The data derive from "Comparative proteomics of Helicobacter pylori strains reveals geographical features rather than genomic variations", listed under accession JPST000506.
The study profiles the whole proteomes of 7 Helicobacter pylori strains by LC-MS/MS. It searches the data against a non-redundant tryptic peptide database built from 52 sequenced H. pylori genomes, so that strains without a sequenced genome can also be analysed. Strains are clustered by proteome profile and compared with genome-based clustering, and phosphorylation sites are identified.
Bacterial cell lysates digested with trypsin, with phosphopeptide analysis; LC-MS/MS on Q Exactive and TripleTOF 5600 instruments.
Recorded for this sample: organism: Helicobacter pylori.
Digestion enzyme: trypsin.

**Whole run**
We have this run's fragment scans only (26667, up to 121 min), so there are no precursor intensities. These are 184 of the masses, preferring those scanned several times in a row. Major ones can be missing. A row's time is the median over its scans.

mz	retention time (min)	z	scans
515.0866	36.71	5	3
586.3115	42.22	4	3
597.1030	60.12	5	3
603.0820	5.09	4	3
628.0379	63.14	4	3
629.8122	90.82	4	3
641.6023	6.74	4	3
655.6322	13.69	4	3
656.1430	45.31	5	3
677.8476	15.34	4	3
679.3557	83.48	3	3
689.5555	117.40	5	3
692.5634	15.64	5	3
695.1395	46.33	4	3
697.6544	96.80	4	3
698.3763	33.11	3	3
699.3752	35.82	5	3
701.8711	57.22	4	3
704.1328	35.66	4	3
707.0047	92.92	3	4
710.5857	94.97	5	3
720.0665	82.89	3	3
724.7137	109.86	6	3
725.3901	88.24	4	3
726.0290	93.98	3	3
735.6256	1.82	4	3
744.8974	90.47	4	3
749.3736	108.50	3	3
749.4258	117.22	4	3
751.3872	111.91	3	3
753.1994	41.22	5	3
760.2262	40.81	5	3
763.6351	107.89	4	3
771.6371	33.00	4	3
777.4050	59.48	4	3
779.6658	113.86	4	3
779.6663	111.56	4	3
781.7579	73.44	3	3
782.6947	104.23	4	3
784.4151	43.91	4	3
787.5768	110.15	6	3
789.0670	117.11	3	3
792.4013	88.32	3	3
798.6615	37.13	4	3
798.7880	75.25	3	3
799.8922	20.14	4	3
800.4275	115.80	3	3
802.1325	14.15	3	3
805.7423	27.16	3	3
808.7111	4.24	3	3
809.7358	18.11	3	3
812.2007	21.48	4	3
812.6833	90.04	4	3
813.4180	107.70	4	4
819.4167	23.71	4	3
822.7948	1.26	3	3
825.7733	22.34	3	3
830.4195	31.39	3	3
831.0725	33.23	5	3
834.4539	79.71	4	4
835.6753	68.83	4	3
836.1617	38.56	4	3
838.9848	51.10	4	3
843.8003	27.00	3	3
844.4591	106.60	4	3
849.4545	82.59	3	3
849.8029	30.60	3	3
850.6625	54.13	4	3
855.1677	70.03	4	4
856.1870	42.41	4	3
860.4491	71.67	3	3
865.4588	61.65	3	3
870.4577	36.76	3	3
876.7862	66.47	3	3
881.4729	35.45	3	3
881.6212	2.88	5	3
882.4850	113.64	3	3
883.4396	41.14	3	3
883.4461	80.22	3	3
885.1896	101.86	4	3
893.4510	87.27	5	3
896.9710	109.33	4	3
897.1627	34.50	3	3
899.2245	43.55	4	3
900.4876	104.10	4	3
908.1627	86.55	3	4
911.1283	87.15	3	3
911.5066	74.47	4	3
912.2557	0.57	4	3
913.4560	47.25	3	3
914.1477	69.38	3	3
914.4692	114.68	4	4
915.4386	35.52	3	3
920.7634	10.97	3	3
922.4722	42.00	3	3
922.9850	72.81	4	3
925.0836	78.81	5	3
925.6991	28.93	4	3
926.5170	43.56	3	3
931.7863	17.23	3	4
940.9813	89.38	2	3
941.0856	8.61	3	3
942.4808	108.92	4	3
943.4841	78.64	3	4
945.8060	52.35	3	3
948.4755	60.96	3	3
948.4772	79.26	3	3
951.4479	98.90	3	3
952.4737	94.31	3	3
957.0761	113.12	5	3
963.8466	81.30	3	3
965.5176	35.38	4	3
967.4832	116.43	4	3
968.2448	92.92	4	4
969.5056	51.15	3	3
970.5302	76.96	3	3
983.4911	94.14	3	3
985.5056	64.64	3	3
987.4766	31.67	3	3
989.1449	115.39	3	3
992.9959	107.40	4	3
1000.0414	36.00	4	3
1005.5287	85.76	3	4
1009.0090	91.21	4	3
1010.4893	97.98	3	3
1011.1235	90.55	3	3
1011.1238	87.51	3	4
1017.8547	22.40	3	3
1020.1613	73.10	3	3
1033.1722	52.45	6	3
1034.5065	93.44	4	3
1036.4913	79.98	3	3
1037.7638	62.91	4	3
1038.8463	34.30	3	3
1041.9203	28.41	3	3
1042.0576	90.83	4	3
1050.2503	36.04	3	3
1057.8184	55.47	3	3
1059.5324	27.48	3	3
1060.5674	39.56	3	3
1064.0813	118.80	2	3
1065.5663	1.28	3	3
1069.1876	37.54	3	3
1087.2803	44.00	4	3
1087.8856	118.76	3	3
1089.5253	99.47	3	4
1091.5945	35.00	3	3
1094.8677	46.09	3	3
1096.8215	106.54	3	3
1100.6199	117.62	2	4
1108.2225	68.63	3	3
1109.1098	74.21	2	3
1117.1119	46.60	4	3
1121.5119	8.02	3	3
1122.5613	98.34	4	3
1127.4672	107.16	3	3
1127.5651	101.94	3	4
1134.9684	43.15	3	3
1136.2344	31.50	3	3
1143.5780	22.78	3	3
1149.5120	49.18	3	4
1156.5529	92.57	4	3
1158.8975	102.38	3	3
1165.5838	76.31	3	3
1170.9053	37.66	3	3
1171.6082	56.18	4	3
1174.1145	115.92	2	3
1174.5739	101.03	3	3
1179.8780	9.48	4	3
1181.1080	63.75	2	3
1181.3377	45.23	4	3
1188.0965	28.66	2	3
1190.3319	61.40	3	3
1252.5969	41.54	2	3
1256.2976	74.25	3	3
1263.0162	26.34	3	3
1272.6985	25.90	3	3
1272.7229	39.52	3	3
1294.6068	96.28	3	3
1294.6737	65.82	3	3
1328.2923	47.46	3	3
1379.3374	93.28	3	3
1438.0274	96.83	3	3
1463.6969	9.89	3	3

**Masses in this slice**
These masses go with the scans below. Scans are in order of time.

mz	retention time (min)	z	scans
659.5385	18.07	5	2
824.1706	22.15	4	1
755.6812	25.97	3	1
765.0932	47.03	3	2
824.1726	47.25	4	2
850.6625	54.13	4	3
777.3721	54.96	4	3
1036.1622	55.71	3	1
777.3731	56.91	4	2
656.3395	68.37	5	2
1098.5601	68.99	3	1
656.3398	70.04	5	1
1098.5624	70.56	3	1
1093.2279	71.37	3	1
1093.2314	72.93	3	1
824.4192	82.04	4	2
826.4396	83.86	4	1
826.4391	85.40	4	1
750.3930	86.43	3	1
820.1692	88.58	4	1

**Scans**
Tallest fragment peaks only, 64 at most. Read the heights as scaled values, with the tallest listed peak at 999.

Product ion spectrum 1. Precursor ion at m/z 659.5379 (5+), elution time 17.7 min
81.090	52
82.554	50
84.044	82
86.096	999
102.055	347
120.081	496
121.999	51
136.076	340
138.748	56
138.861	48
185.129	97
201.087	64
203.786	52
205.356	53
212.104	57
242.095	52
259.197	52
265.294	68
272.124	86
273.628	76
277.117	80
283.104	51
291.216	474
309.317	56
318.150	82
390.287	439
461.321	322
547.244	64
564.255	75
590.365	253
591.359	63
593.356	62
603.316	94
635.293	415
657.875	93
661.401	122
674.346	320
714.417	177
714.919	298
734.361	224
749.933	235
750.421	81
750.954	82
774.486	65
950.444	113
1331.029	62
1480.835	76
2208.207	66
Explained peaks:
291.216 y1+
390.287 y2+
461.321 y3+
590.365 y4+
661.401 y5+
774.486 y6+
564.255 b4+
635.293 b5+
734.361 b6+
185.129 int(AL)
201.087 int(AE)
212.104 int(PN)
272.124 int(VGD)
84.044 Imm-E-H2O
86.096 Imm-L/I
102.055 Imm-E
136.076 Imm-Y
Call: [iTRAQ4plex]-GM[Oxidation]NTAVGDEGGYAPNLGSNAEALAVIAEAVK[iTRAQ4plex]
Conf.: 0.90

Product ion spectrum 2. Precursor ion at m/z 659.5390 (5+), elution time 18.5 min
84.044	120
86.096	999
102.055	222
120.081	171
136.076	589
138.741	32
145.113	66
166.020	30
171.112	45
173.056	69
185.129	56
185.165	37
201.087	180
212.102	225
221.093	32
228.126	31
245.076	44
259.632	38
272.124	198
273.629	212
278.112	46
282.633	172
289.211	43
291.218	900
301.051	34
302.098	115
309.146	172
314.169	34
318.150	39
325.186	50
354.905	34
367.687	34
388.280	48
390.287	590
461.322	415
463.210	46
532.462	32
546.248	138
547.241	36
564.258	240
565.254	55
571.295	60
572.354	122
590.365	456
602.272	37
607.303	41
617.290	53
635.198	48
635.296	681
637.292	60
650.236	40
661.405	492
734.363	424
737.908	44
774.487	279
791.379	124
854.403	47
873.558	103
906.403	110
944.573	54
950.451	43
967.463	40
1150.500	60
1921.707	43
The same precursor as scan 1. The peaks in common include scan 1's b5+, b6+, y1+, y2+, y3+, y4+, y5+ and y6+.
Explained peaks:
291.218 y1+
390.287 y2+
461.322 y3+
590.365 y4+
661.405 y5+
774.487 y6+
873.558 y7+
463.210 b3+
564.258 b4+
635.296 b5+
734.363 b6+
791.379 b7+
906.403 b8+
572.354 y4-H2O+
546.248 b4-H2O+
547.241 b4-NH3+
571.295 b5-CH4SO+
617.290 b5-H2O+
607.303 a5+
171.112 int(AV)
173.056 int(GD)
185.129 int(AL)
201.087 int(AE)
212.102 int(PN)
221.093 int(GY)
245.076 int(DE)
272.124 int(VGD)
278.112 int(GGY)
302.098 int(GDE)
314.169 int(EAL)
325.186 int(PNL)
84.044 Imm-E-H2O
86.096 Imm-L/I
102.055 Imm-E
136.076 Imm-Y
Call: [iTRAQ4plex]-GM[Oxidation]NTAVGDEGGYAPNLGSNAEALAVIAEAVK[iTRAQ4plex]
Conf.: 0.90

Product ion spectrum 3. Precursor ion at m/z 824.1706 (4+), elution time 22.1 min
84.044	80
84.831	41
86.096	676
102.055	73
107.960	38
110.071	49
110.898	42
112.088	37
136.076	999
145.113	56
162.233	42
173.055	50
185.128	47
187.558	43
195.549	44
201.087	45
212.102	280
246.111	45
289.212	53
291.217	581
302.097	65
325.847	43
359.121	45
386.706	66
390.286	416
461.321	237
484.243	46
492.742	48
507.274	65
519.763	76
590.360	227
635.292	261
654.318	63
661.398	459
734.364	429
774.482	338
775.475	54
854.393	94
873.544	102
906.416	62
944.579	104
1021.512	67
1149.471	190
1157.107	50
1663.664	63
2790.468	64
The same neutral mass as scan 1, in a different charge state, but 4 min later. The peaks in common include that scan's b5+, b6+, y1+, y2+, y3+, y4+, y5+ and y6+.
Explained peaks:
291.217 y1+
390.286 y2+
461.321 y3+
590.360 y4+
661.398 y5+
774.482 y6+
873.544 y7+
944.579 y8+
635.292 b5+
734.364 b6+
906.416 b8+
173.055 int(GD)
185.128 int(AL)
201.087 int(AE)
212.102 int(PN)
302.097 int(GDE)
359.121 int(GDEG)
84.044 Imm-E-H2O
86.096 Imm-L/I
102.055 Imm-E
136.076 Imm-Y
Call: [iTRAQ4plex]-GM[Oxidation]NTAVGDEGGYAPNLGSNAEALAVIAEAVK[iTRAQ4plex]
Conf.: 0.90

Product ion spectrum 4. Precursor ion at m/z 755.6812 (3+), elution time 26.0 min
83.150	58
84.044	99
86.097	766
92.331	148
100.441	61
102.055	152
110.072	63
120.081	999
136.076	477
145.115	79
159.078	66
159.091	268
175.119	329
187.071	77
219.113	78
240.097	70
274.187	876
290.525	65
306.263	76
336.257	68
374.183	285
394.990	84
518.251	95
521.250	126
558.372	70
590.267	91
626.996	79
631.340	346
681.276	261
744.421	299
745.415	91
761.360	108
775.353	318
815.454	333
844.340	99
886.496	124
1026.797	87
Explained peaks:
175.119 y1+
274.187 y2+
518.251 y4+
631.340 y5+
744.421 y6+
815.454 y7+
886.496 y8+
374.183 b3+
521.250 b4+
681.276 b5+
844.340 b6+
187.071 int(GE)
219.113 int(FA)
84.044 Imm-E-H2O
86.097 Imm-L/I
102.055 Imm-E
120.081 Imm-F
136.076 Imm-Y
Call: [iTRAQ4plex]-GGDFC[Carbamidomethyl]YSDGEFAAILEDVR
Conf.: 0.99

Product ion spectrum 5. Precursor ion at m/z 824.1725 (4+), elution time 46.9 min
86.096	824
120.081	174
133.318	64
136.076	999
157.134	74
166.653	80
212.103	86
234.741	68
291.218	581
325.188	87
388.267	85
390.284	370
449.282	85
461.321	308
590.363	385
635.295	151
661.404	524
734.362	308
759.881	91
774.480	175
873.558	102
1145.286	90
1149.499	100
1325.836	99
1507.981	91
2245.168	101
Same neutral mass as scan 2, in a different charge state, but 28 min later. Shared peaks include that scan's b6+, y1+, y2+, y3+, y4+, y5+, y6+ and y7+.
Explained peaks:
291.218 y1+
390.284 y2+
461.321 y3+
590.363 y4+
661.404 y5+
774.480 y6+
873.558 y7+
635.295 b5+
734.362 b6+
1149.499 b11+
212.103 int(PN)
325.188 int(PNL)
86.096 Imm-L/I
136.076 Imm-Y
Call: [iTRAQ4plex]-GM[Oxidation]NTAVGDEGGYAPNLGSNAEALAVIAEAVK[iTRAQ4plex]
Conf.: 0.90

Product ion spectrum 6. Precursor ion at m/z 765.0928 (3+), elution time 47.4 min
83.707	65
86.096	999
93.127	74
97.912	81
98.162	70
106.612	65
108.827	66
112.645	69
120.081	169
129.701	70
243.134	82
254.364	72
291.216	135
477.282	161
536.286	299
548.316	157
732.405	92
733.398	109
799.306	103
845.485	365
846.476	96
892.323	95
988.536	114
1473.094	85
Explained peaks:
291.216 y1+
477.282 y3+
548.316 y4+
988.536 y8+
536.286 b3+
732.405 b5+
845.485 b6+
243.134 int(IE)
86.096 Imm-L/I
120.081 Imm-F
Call: [iTRAQ4plex]-YEVPVIIEAFPETLAGEK[iTRAQ4plex]
Conf.: 0.90

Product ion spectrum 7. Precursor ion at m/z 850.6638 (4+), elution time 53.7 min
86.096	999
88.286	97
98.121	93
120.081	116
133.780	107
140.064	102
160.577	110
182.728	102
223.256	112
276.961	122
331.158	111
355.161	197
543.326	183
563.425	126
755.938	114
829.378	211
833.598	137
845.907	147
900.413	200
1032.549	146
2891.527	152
Explained peaks:
829.378 y9+
900.413 y10+
845.907 b14++
355.161 int(PEQ)
86.096 Imm-L/I
120.081 Imm-F
Call: [iTRAQ4plex]-DSLGDFIEHYAQLGPSSPEQLAAGAEEGGGPR
Conf.: 0.60

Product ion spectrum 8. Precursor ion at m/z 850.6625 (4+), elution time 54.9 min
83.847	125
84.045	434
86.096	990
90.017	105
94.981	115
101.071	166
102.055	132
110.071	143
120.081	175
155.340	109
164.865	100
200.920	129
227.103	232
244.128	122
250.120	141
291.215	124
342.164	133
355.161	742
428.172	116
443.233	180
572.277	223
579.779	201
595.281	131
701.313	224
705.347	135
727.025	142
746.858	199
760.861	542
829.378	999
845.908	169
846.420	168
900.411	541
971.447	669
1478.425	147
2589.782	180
Explained peaks:
443.233 y5+
572.277 y6+
701.313 y7+
829.378 y9+
900.411 y10+
971.447 y11+
579.779 b9++
760.861 b12++
845.908 b14++
342.164 y7-H2O++
227.103 int(PE)
355.161 int(PEQ)
84.045 Imm-E-H2O
86.096 Imm-L/I
101.071 Imm-Q
102.055 Imm-E
110.071 Imm-H
120.081 Imm-F
Call: [iTRAQ4plex]-DSLGDFIEHYAQLGPSSPEQLAAGAEEGGGPR
Conf.: 0.90

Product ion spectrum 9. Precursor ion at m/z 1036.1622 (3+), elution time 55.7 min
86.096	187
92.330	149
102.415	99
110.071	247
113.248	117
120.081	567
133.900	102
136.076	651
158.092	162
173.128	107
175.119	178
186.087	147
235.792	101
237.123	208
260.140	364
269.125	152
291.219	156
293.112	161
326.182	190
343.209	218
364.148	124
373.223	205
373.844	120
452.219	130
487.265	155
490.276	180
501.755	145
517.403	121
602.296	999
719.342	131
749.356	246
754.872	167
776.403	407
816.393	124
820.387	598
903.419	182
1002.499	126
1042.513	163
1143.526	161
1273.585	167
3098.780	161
Explained peaks:
175.119 y1+
343.209 y3+
490.276 y4+
776.403 y7+
1042.513 y9+
719.342 y12++
754.872 y13++
260.140 b1+
373.223 b2+
487.265 b3+
602.296 b4+
749.356 b5+
820.387 b6+
158.092 y1-NH3+
326.182 y3-NH3+
1273.585 y11-NH3+
903.419 b7-H2O+
1002.499 b8-H2O+
186.087 int(NA)
293.112 int(YE)
364.148 int(YEA)
86.096 Imm-L/I
110.071 Imm-H
120.081 Imm-F
136.076 Imm-Y
Call: [iTRAQ4plex]-DLNDFATVNATYEAFFTEHNATFPAR
Conf.: 0.99

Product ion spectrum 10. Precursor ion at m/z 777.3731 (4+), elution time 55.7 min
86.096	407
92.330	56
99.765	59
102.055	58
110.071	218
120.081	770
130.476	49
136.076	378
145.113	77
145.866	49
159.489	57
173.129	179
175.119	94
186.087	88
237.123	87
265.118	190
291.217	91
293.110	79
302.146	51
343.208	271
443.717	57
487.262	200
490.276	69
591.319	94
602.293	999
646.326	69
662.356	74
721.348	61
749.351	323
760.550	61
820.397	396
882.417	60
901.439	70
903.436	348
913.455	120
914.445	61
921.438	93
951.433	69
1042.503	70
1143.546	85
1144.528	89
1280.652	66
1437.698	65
Same neutral mass as scan 9, at another charge and at about the same time. The peaks in common include scan 9's b3+, b4+, b5+, b6+, y1+, y3+, y4+ and y9+.
Explained peaks:
175.119 y1+
343.208 y3+
490.276 y4+
591.319 y5+
662.356 y6+
913.455 y8+
1042.503 y9+
1143.546 y10+
1437.698 y12+
951.433 y16++
487.262 b3+
602.293 b4+
749.351 b5+
820.397 b6+
921.438 b7+
903.436 b7-H2O+
186.087 int(NA)
237.123 int(TY-CO)
265.118 int(TY)
293.110 int(YE)
86.096 Imm-L/I
102.055 Imm-E
110.071 Imm-H
120.081 Imm-F
136.076 Imm-Y
Call: [iTRAQ4plex]-DLNDFATVNATYEAFFTEHNATFPAR
Conf.: 0.99

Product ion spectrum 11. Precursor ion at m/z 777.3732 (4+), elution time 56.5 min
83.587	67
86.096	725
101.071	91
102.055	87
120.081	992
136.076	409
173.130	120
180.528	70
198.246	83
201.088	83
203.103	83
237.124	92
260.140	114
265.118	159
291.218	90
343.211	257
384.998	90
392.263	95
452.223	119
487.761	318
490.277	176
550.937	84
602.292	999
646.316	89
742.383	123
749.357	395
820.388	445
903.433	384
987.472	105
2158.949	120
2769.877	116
Same precursor as scan 10. Shared peaks include that scan's b4+, b5+, b6+, y3+ and y4+.
Explained peaks:
343.211 y3+
490.277 y4+
260.140 b1+
602.292 b4+
749.357 b5+
820.388 b6+
903.433 b7-H2O+
201.088 int(EA)
237.124 int(TY-CO)
265.118 int(TY)
86.096 Imm-L/I
102.055 Imm-E
120.081 Imm-F
136.076 Imm-Y
Call: [iTRAQ4plex]-DLNDFATVNATYEAFFTEHNATFPAR
Conf.: 0.60

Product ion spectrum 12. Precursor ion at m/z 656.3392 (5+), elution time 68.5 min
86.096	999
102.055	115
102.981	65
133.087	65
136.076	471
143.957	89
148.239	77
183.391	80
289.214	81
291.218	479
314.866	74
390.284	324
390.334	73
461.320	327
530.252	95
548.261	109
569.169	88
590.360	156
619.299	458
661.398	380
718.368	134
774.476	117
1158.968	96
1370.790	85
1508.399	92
Compared with scan 1, the neutral mass is about 15.99 Da lighter. Shared peaks include scan 1's y1+, y2+, y3+, y4+, y5+ and y6+. Moved by the same mass: that scan's b4+ to 548.261, b5+ to 619.299, b6+ to 718.368.
Explained peaks:
291.218 y1+
390.284 y2+
461.320 y3+
590.360 y4+
661.398 y5+
774.476 y6+
548.261 b4+
619.299 b5+
718.368 b6+
530.252 b4-H2O+
86.096 Imm-L/I
102.055 Imm-E
136.076 Imm-Y
Call: [iTRAQ4plex]-GMNTAVGDEGGYAPNLGSNAEALAVIAEAVK[iTRAQ4plex]
Conf.: 0.90

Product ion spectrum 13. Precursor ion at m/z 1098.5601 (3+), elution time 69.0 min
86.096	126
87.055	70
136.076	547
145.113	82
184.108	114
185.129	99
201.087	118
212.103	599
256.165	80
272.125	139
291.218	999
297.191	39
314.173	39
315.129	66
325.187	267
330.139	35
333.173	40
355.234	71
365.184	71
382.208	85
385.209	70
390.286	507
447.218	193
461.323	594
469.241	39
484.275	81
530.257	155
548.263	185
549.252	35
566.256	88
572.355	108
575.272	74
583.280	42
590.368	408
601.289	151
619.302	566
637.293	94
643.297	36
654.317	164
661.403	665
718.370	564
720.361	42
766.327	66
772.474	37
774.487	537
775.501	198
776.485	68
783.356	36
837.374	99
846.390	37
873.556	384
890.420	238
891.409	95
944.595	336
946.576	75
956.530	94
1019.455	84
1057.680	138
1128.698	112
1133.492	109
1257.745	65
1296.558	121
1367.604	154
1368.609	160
The same neutral mass as scan 2, in a different charge state, but 51 min later. A modification may sit on another residue here, which would move the fragments between the two sites. The peaks in common include scan 2's y1+, y2+, y3+, y4+, y5+, y6+ and y7+.
Explained peaks:
291.218 y1+
390.286 y2+
461.323 y3+
590.368 y4+
661.403 y5+
774.487 y6+
873.556 y7+
944.595 y8+
1057.680 y9+
1128.698 y10+
1257.745 y11+
333.173 b2+
447.218 b3+
548.263 b4+
619.302 b5+
718.370 b6+
890.420 b8+
1019.455 b9+
1133.492 b11+
1296.558 b12+
1367.604 b13+
572.355 y4-H2O+
530.257 b4-H2O+
601.289 b5-H2O+
185.129 int(AL)
201.087 int(AE)
256.165 int(ALA)
272.125 int(VGD)
314.173 int(EAL)
315.129 int(NAE)
355.234 int(ALAV)
385.209 int(AEAL)
86.096 Imm-L/I
87.055 Imm-N
136.076 Imm-Y
1368.609 b13+ M+1
Call: [iTRAQ4plex]-GMNTAVGDEGGYAP[Oxidation]NLGSNAEALAVIAEAVK[iTRAQ4plex]
Conf.: 0.99

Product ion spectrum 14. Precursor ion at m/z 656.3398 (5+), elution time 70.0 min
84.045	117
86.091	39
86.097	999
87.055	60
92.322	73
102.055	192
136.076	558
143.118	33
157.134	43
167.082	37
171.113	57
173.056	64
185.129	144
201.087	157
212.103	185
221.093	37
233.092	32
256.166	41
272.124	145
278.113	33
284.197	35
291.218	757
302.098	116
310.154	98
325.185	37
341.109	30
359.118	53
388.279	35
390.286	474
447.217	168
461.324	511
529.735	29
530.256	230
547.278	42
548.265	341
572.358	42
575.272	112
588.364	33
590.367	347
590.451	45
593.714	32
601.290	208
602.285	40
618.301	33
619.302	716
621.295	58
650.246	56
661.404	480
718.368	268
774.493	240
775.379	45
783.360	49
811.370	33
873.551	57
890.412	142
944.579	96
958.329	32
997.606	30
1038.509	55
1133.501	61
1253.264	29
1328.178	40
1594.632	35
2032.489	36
The same precursor as scan 12, but 2 min later. Shared peaks include that scan's b5+, b6+, y1+, y2+, y3+, y4+, y5+ and y6+.
Explained peaks:
291.218 y1+
390.286 y2+
461.324 y3+
590.367 y4+
661.404 y5+
774.493 y6+
873.551 y7+
944.579 y8+
447.217 b3+
548.265 b4+
619.302 b5+
718.368 b6+
775.379 b7+
890.412 b8+
1133.501 b11+
572.358 y4-H2O+
530.256 b4-H2O+
601.290 b5-H2O+
602.285 b5-NH3+
143.118 int(AV-CO)
157.134 int(AL-CO)
171.113 int(AV)
173.056 int(GD)
185.129 int(AL)
201.087 int(AE)
212.103 int(PN)
221.093 int(GY)
256.166 int(ALA)
272.124 int(VGD)
278.113 int(GGY)
284.197 int(LAV)
302.098 int(GDE)
84.045 Imm-E-H2O
86.097 Imm-L/I
87.055 Imm-N
102.055 Imm-E
136.076 Imm-Y
Call: [iTRAQ4plex]-GMNTAVGDEGGYAPNLGSNAEALAVIAEAVK[iTRAQ4plex]
Conf.: 0.99

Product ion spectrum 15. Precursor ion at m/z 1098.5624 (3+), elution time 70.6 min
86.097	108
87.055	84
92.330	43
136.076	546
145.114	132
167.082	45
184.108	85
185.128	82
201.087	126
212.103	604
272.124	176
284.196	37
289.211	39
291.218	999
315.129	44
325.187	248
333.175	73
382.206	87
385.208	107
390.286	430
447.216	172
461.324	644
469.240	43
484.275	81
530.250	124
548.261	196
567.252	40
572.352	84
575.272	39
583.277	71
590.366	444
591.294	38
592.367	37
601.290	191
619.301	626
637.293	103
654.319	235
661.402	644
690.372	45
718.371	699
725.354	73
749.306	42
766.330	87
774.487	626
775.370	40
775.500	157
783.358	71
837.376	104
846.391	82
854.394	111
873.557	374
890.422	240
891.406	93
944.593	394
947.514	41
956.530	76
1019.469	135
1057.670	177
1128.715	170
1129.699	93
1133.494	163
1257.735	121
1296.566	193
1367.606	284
The same neutral mass as scan 5, in a different charge state, but 24 min later. A modification may sit on another residue here, which would move the fragments between the two sites. Recurring here: that scan's y1+, y2+, y3+, y4+, y5+, y6+ and y7+.
Explained peaks:
291.218 y1+
390.286 y2+
461.324 y3+
590.366 y4+
661.402 y5+
774.487 y6+
873.557 y7+
944.593 y8+
1057.670 y9+
1128.715 y10+
333.175 b2+
447.216 b3+
548.261 b4+
619.301 b5+
718.371 b6+
890.422 b8+
1019.469 b9+
1133.494 b11+
1296.566 b12+
1367.606 b13+
572.352 y4-H2O+
530.250 b4-H2O+
601.290 b5-H2O+
690.372 a6+
185.128 int(AL)
201.087 int(AE)
272.124 int(VGD)
284.196 int(LAV)
315.129 int(NAE)
385.208 int(AEAL)
86.097 Imm-L/I
87.055 Imm-N
136.076 Imm-Y
Call: [iTRAQ4plex]-GMNTAVGDEGGYAP[Oxidation]NLGSNAEALAVIAEAVK[iTRAQ4plex]
Conf.: 0.99

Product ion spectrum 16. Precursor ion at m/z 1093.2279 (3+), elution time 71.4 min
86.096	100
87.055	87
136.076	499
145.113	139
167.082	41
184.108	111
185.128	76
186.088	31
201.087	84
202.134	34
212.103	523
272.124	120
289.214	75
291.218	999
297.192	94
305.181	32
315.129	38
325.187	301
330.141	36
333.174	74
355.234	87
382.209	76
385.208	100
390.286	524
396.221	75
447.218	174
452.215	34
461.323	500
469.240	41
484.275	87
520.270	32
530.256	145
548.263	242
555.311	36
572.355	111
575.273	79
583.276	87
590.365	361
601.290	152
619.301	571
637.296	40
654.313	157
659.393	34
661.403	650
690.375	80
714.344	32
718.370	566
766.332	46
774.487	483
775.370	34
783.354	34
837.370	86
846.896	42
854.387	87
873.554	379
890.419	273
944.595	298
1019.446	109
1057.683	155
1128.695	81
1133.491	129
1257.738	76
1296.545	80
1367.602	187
Same neutral mass as scan 14, in a different charge state. Shared peaks include scan 14's y1+, y2+, y3+, y4+, y5+, y6+, y7+ and y8+.
Explained peaks:
291.218 y1+
390.286 y2+
461.323 y3+
590.365 y4+
661.403 y5+
774.487 y6+
873.554 y7+
944.595 y8+
1057.683 y9+
1128.695 y10+
1257.738 y11+
202.134 b1+
333.174 b2+
447.218 b3+
548.263 b4+
619.301 b5+
718.370 b6+
890.419 b8+
1019.446 b9+
1133.491 b11+
1296.545 b12+
1367.602 b13+
572.355 y4-H2O+
530.256 b4-H2O+
601.290 b5-H2O+
305.181 a2+
520.270 a4+
690.375 a6+
184.108 int(PN-CO)
185.128 int(AL)
186.088 int(NA)
201.087 int(AE)
212.103 int(PN)
272.124 int(VGD)
315.129 int(NAE)
325.187 int(PNL)
330.141 int(GSNA)
355.234 int(ALAV)
382.209 int(PNLG)
385.208 int(AEAL)
469.240 int(PNLGS)
86.096 Imm-L/I
87.055 Imm-N
136.076 Imm-Y
Call: [iTRAQ4plex]-GMNTAVGDEGGYAPNLGSNAEALAVIAEAVK[iTRAQ4plex]
Conf.: 0.99

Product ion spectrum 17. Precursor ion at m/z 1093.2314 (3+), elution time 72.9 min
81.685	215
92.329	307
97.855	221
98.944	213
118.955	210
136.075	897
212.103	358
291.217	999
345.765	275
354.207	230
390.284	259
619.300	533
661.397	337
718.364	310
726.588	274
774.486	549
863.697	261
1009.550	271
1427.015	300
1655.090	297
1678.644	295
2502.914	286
The same neutral mass as scan 14, at another charge, but 3 min later. The peaks in common include scan 14's b5+, b6+, y1+, y2+, y5+ and y6+.
Explained peaks:
291.217 y1+
390.284 y2+
661.397 y5+
774.486 y6+
619.300 b5+
718.364 b6+
212.103 int(PN)
136.075 Imm-Y
Call: [iTRAQ4plex]-GMNTAVGDEGGYAPNLGSNAEALAVIAEAVK[iTRAQ4plex]
Conf.: 0.60

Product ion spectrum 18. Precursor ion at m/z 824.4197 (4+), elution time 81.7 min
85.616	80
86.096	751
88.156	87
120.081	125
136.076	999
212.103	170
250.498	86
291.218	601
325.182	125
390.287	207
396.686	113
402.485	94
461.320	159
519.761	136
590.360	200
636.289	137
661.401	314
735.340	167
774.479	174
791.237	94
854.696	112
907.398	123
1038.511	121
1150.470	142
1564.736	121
Compared with scan 15, this peptide measures about 0.98 Da heavier. The peaks in common include that scan's y1+, y2+, y3+, y4+, y5+ and y6+.
Explained peaks:
291.218 y1+
390.287 y2+
461.320 y3+
590.360 y4+
661.401 y5+
774.479 y6+
636.289 b5+
735.340 b6+
907.398 b8+
1150.470 b11+
212.103 int(PN)
86.096 Imm-L/I
136.076 Imm-Y
Call: [iTRAQ4plex]-GM[Oxidation]N[Deamidated]TAVGDEGGYAPNLGSNAEALAVIAEAVK[iTRAQ4plex]
Conf.: 0.85

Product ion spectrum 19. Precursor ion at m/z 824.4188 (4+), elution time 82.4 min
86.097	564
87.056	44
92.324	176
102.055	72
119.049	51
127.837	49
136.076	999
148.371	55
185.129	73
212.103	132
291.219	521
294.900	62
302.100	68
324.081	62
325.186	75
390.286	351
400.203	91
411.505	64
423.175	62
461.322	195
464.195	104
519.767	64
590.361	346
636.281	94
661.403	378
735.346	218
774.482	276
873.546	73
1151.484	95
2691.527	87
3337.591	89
Same precursor as scan 18. Shared peaks include scan 18's b5+, b6+, y1+, y2+, y3+, y4+, y5+ and y6+.
Explained peaks:
291.219 y1+
390.286 y2+
461.322 y3+
590.361 y4+
661.403 y5+
774.482 y6+
873.546 y7+
464.195 b3+
636.281 b5+
735.346 b6+
185.129 int(AL)
212.103 int(PN)
302.100 int(GDE)
325.186 int(PNL)
86.097 Imm-L/I
87.056 Imm-N
102.055 Imm-E
136.076 Imm-Y
Call: [iTRAQ4plex]-GM[Oxidation]N[Deamidated]TAVGDEGGYAPNLGSNAEALAVIAEAVK[iTRAQ4plex]
Conf.: 0.85

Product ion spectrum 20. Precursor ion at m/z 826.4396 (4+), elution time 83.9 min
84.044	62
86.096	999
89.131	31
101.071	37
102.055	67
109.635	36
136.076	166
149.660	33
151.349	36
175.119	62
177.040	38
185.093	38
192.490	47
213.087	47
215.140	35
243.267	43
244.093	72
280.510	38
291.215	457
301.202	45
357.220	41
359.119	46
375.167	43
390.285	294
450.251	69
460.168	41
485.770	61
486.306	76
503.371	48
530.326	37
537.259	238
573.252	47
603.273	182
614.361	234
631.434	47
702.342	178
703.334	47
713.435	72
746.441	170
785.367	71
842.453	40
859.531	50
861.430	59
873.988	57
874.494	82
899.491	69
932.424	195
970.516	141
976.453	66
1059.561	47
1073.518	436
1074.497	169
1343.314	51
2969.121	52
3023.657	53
Explained peaks:
175.119 y1+
530.326 y4+
861.430 y7+
976.453 y8+
1073.518 y9+
537.259 y9++
486.306 b3+
614.361 b4+
713.435 b5+
899.491 b7+
970.516 b8+
873.988 b13++
185.093 int(PD-CO)
213.087 int(PD)
244.093 int(DQ)
84.044 Imm-E-H2O
86.096 Imm-L/I
101.071 Imm-Q
102.055 Imm-E
136.076 Imm-Y
874.494 b13++ M+1
Call: [iTRAQ4plex]-LIDQVEGALYEVK[iTRAQ4plex]PDASIPDDDTELLR
Conf.: 0.90

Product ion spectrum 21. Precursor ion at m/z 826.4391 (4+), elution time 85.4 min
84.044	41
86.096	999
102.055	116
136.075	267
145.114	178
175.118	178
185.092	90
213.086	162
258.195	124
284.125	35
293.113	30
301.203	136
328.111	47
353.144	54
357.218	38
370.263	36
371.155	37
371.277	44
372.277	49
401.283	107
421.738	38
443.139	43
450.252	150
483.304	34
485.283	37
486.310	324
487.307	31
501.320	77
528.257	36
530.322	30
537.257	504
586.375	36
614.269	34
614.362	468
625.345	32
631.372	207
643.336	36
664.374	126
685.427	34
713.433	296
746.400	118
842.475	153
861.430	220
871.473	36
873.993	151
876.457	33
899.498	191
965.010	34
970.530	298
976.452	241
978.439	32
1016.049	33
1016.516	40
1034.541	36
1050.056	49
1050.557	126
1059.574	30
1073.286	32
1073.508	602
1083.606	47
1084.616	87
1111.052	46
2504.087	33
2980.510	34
Same precursor as scan 20, but 2 min later. The peaks in common include scan 20's b8+, b13++, y1+, y4+, y7+, y8+, y9+ and y9++.
Explained peaks:
175.118 y1+
401.283 y3+
530.322 y4+
631.372 y5+
746.400 y6+
861.430 y7+
976.452 y8+
1073.508 y9+
537.257 y9++
643.336 y16+++
258.195 b1+
371.277 b2+
486.310 b3+
614.362 b4+
713.433 b5+
842.475 b6+
899.498 b7+
970.530 b8+
1083.606 b9+
873.993 b13++
528.257 y9-H2O++
1050.056 b17-H2O++
1050.557 b17-NH3++
185.092 int(PD-CO)
213.086 int(PD)
284.125 int(PDA)
293.113 int(YE)
328.111 int(PDD)
371.155 int(PDAS)
443.139 int(PDDD)
485.283 int(K[iTRAQ4plex]PD)
664.374 int(YEVK[iTRAQ4plex])
84.044 Imm-E-H2O
86.096 Imm-L/I
102.055 Imm-E
136.075 Imm-Y
Call: [iTRAQ4plex]-LIDQVEGALYEVK[iTRAQ4plex]PDASIPDDDTELLR
Conf.: 0.99

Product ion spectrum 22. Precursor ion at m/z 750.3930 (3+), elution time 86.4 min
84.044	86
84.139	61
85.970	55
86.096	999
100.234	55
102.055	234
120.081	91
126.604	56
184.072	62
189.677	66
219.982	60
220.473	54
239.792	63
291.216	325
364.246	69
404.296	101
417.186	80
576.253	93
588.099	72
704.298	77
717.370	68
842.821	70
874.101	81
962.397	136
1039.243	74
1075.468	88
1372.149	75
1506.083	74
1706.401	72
Explained peaks:
291.216 y1+
404.296 y2+
576.253 b4+
704.298 b5+
962.397 b7+
1075.468 b8+
84.044 Imm-E-H2O
86.096 Imm-L/I
102.055 Imm-E
Call: [iTRAQ4plex]-NADMQEELIASLEEQLK[iTRAQ4plex]
Conf.: 0.90

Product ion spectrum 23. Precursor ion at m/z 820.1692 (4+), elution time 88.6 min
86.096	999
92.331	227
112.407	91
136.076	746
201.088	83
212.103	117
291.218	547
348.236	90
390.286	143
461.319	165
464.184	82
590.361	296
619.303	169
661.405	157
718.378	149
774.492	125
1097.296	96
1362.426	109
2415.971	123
Same neutral mass as scan 12, at another charge, but 20 min later. The peaks in common include that scan's b5+, b6+, y1+, y2+, y3+, y4+, y5+ and y6+.
Explained peaks:
291.218 y1+
390.286 y2+
461.319 y3+
590.361 y4+
661.405 y5+
774.492 y6+
619.303 b5+
718.378 b6+
201.088 int(AE)
212.103 int(PN)
86.096 Imm-L/I
136.076 Imm-Y
Call: [iTRAQ4plex]-GMNTAVGDEGGYAPNLGSNAEALAVIAEAVK[iTRAQ4plex]
Conf.: 0.90

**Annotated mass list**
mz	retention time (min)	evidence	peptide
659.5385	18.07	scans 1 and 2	[iTRAQ4plex]-GM[Oxidation]NTAVGDEGGYAPNLGSNAEALAVIAEAVK[iTRAQ4plex]
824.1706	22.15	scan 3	[iTRAQ4plex]-GM[Oxidation]NTAVGDEGGYAPNLGSNAEALAVIAEAVK[iTRAQ4plex]
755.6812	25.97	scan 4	[iTRAQ4plex]-GGDFC[Carbamidomethyl]YSDGEFAAILEDVR
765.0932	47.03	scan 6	[iTRAQ4plex]-YEVPVIIEAFPETLAGEK[iTRAQ4plex]
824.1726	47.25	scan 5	[iTRAQ4plex]-GM[Oxidation]NTAVGDEGGYAPNLGSNAEALAVIAEAVK[iTRAQ4plex]
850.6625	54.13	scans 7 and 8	[iTRAQ4plex]-DSLGDFIEHYAQLGPSSPEQLAAGAEEGGGPR
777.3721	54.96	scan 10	[iTRAQ4plex]-DLNDFATVNATYEAFFTEHNATFPAR
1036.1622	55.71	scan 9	[iTRAQ4plex]-DLNDFATVNATYEAFFTEHNATFPAR
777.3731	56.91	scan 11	[iTRAQ4plex]-DLNDFATVNATYEAFFTEHNATFPAR (uncertain)
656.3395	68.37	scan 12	[iTRAQ4plex]-GMNTAVGDEGGYAPNLGSNAEALAVIAEAVK[iTRAQ4plex]
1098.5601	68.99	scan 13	[iTRAQ4plex]-GMNTAVGDEGGYAP[Oxidation]NLGSNAEALAVIAEAVK[iTRAQ4plex]
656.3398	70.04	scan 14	[iTRAQ4plex]-GMNTAVGDEGGYAPNLGSNAEALAVIAEAVK[iTRAQ4plex]
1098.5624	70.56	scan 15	[iTRAQ4plex]-GMNTAVGDEGGYAP[Oxidation]NLGSNAEALAVIAEAVK[iTRAQ4plex]
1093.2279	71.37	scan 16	[iTRAQ4plex]-GMNTAVGDEGGYAPNLGSNAEALAVIAEAVK[iTRAQ4plex]
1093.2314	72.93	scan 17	[iTRAQ4plex]-GMNTAVGDEGGYAPNLGSNAEALAVIAEAVK[iTRAQ4plex] (uncertain)
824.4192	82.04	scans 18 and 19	[iTRAQ4plex]-GM[Oxidation]N[Deamidated]TAVGDEGGYAPNLGSNAEALAVIAEAVK[iTRAQ4plex]
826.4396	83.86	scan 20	[iTRAQ4plex]-LIDQVEGALYEVK[iTRAQ4plex]PDASIPDDDTELLR
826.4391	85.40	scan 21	[iTRAQ4plex]-LIDQVEGALYEVK[iTRAQ4plex]PDASIPDDDTELLR
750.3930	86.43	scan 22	[iTRAQ4plex]-NADMQEELIASLEEQLK[iTRAQ4plex]
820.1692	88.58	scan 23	[iTRAQ4plex]-GMNTAVGDEGGYAPNLGSNAEALAVIAEAVK[iTRAQ4plex]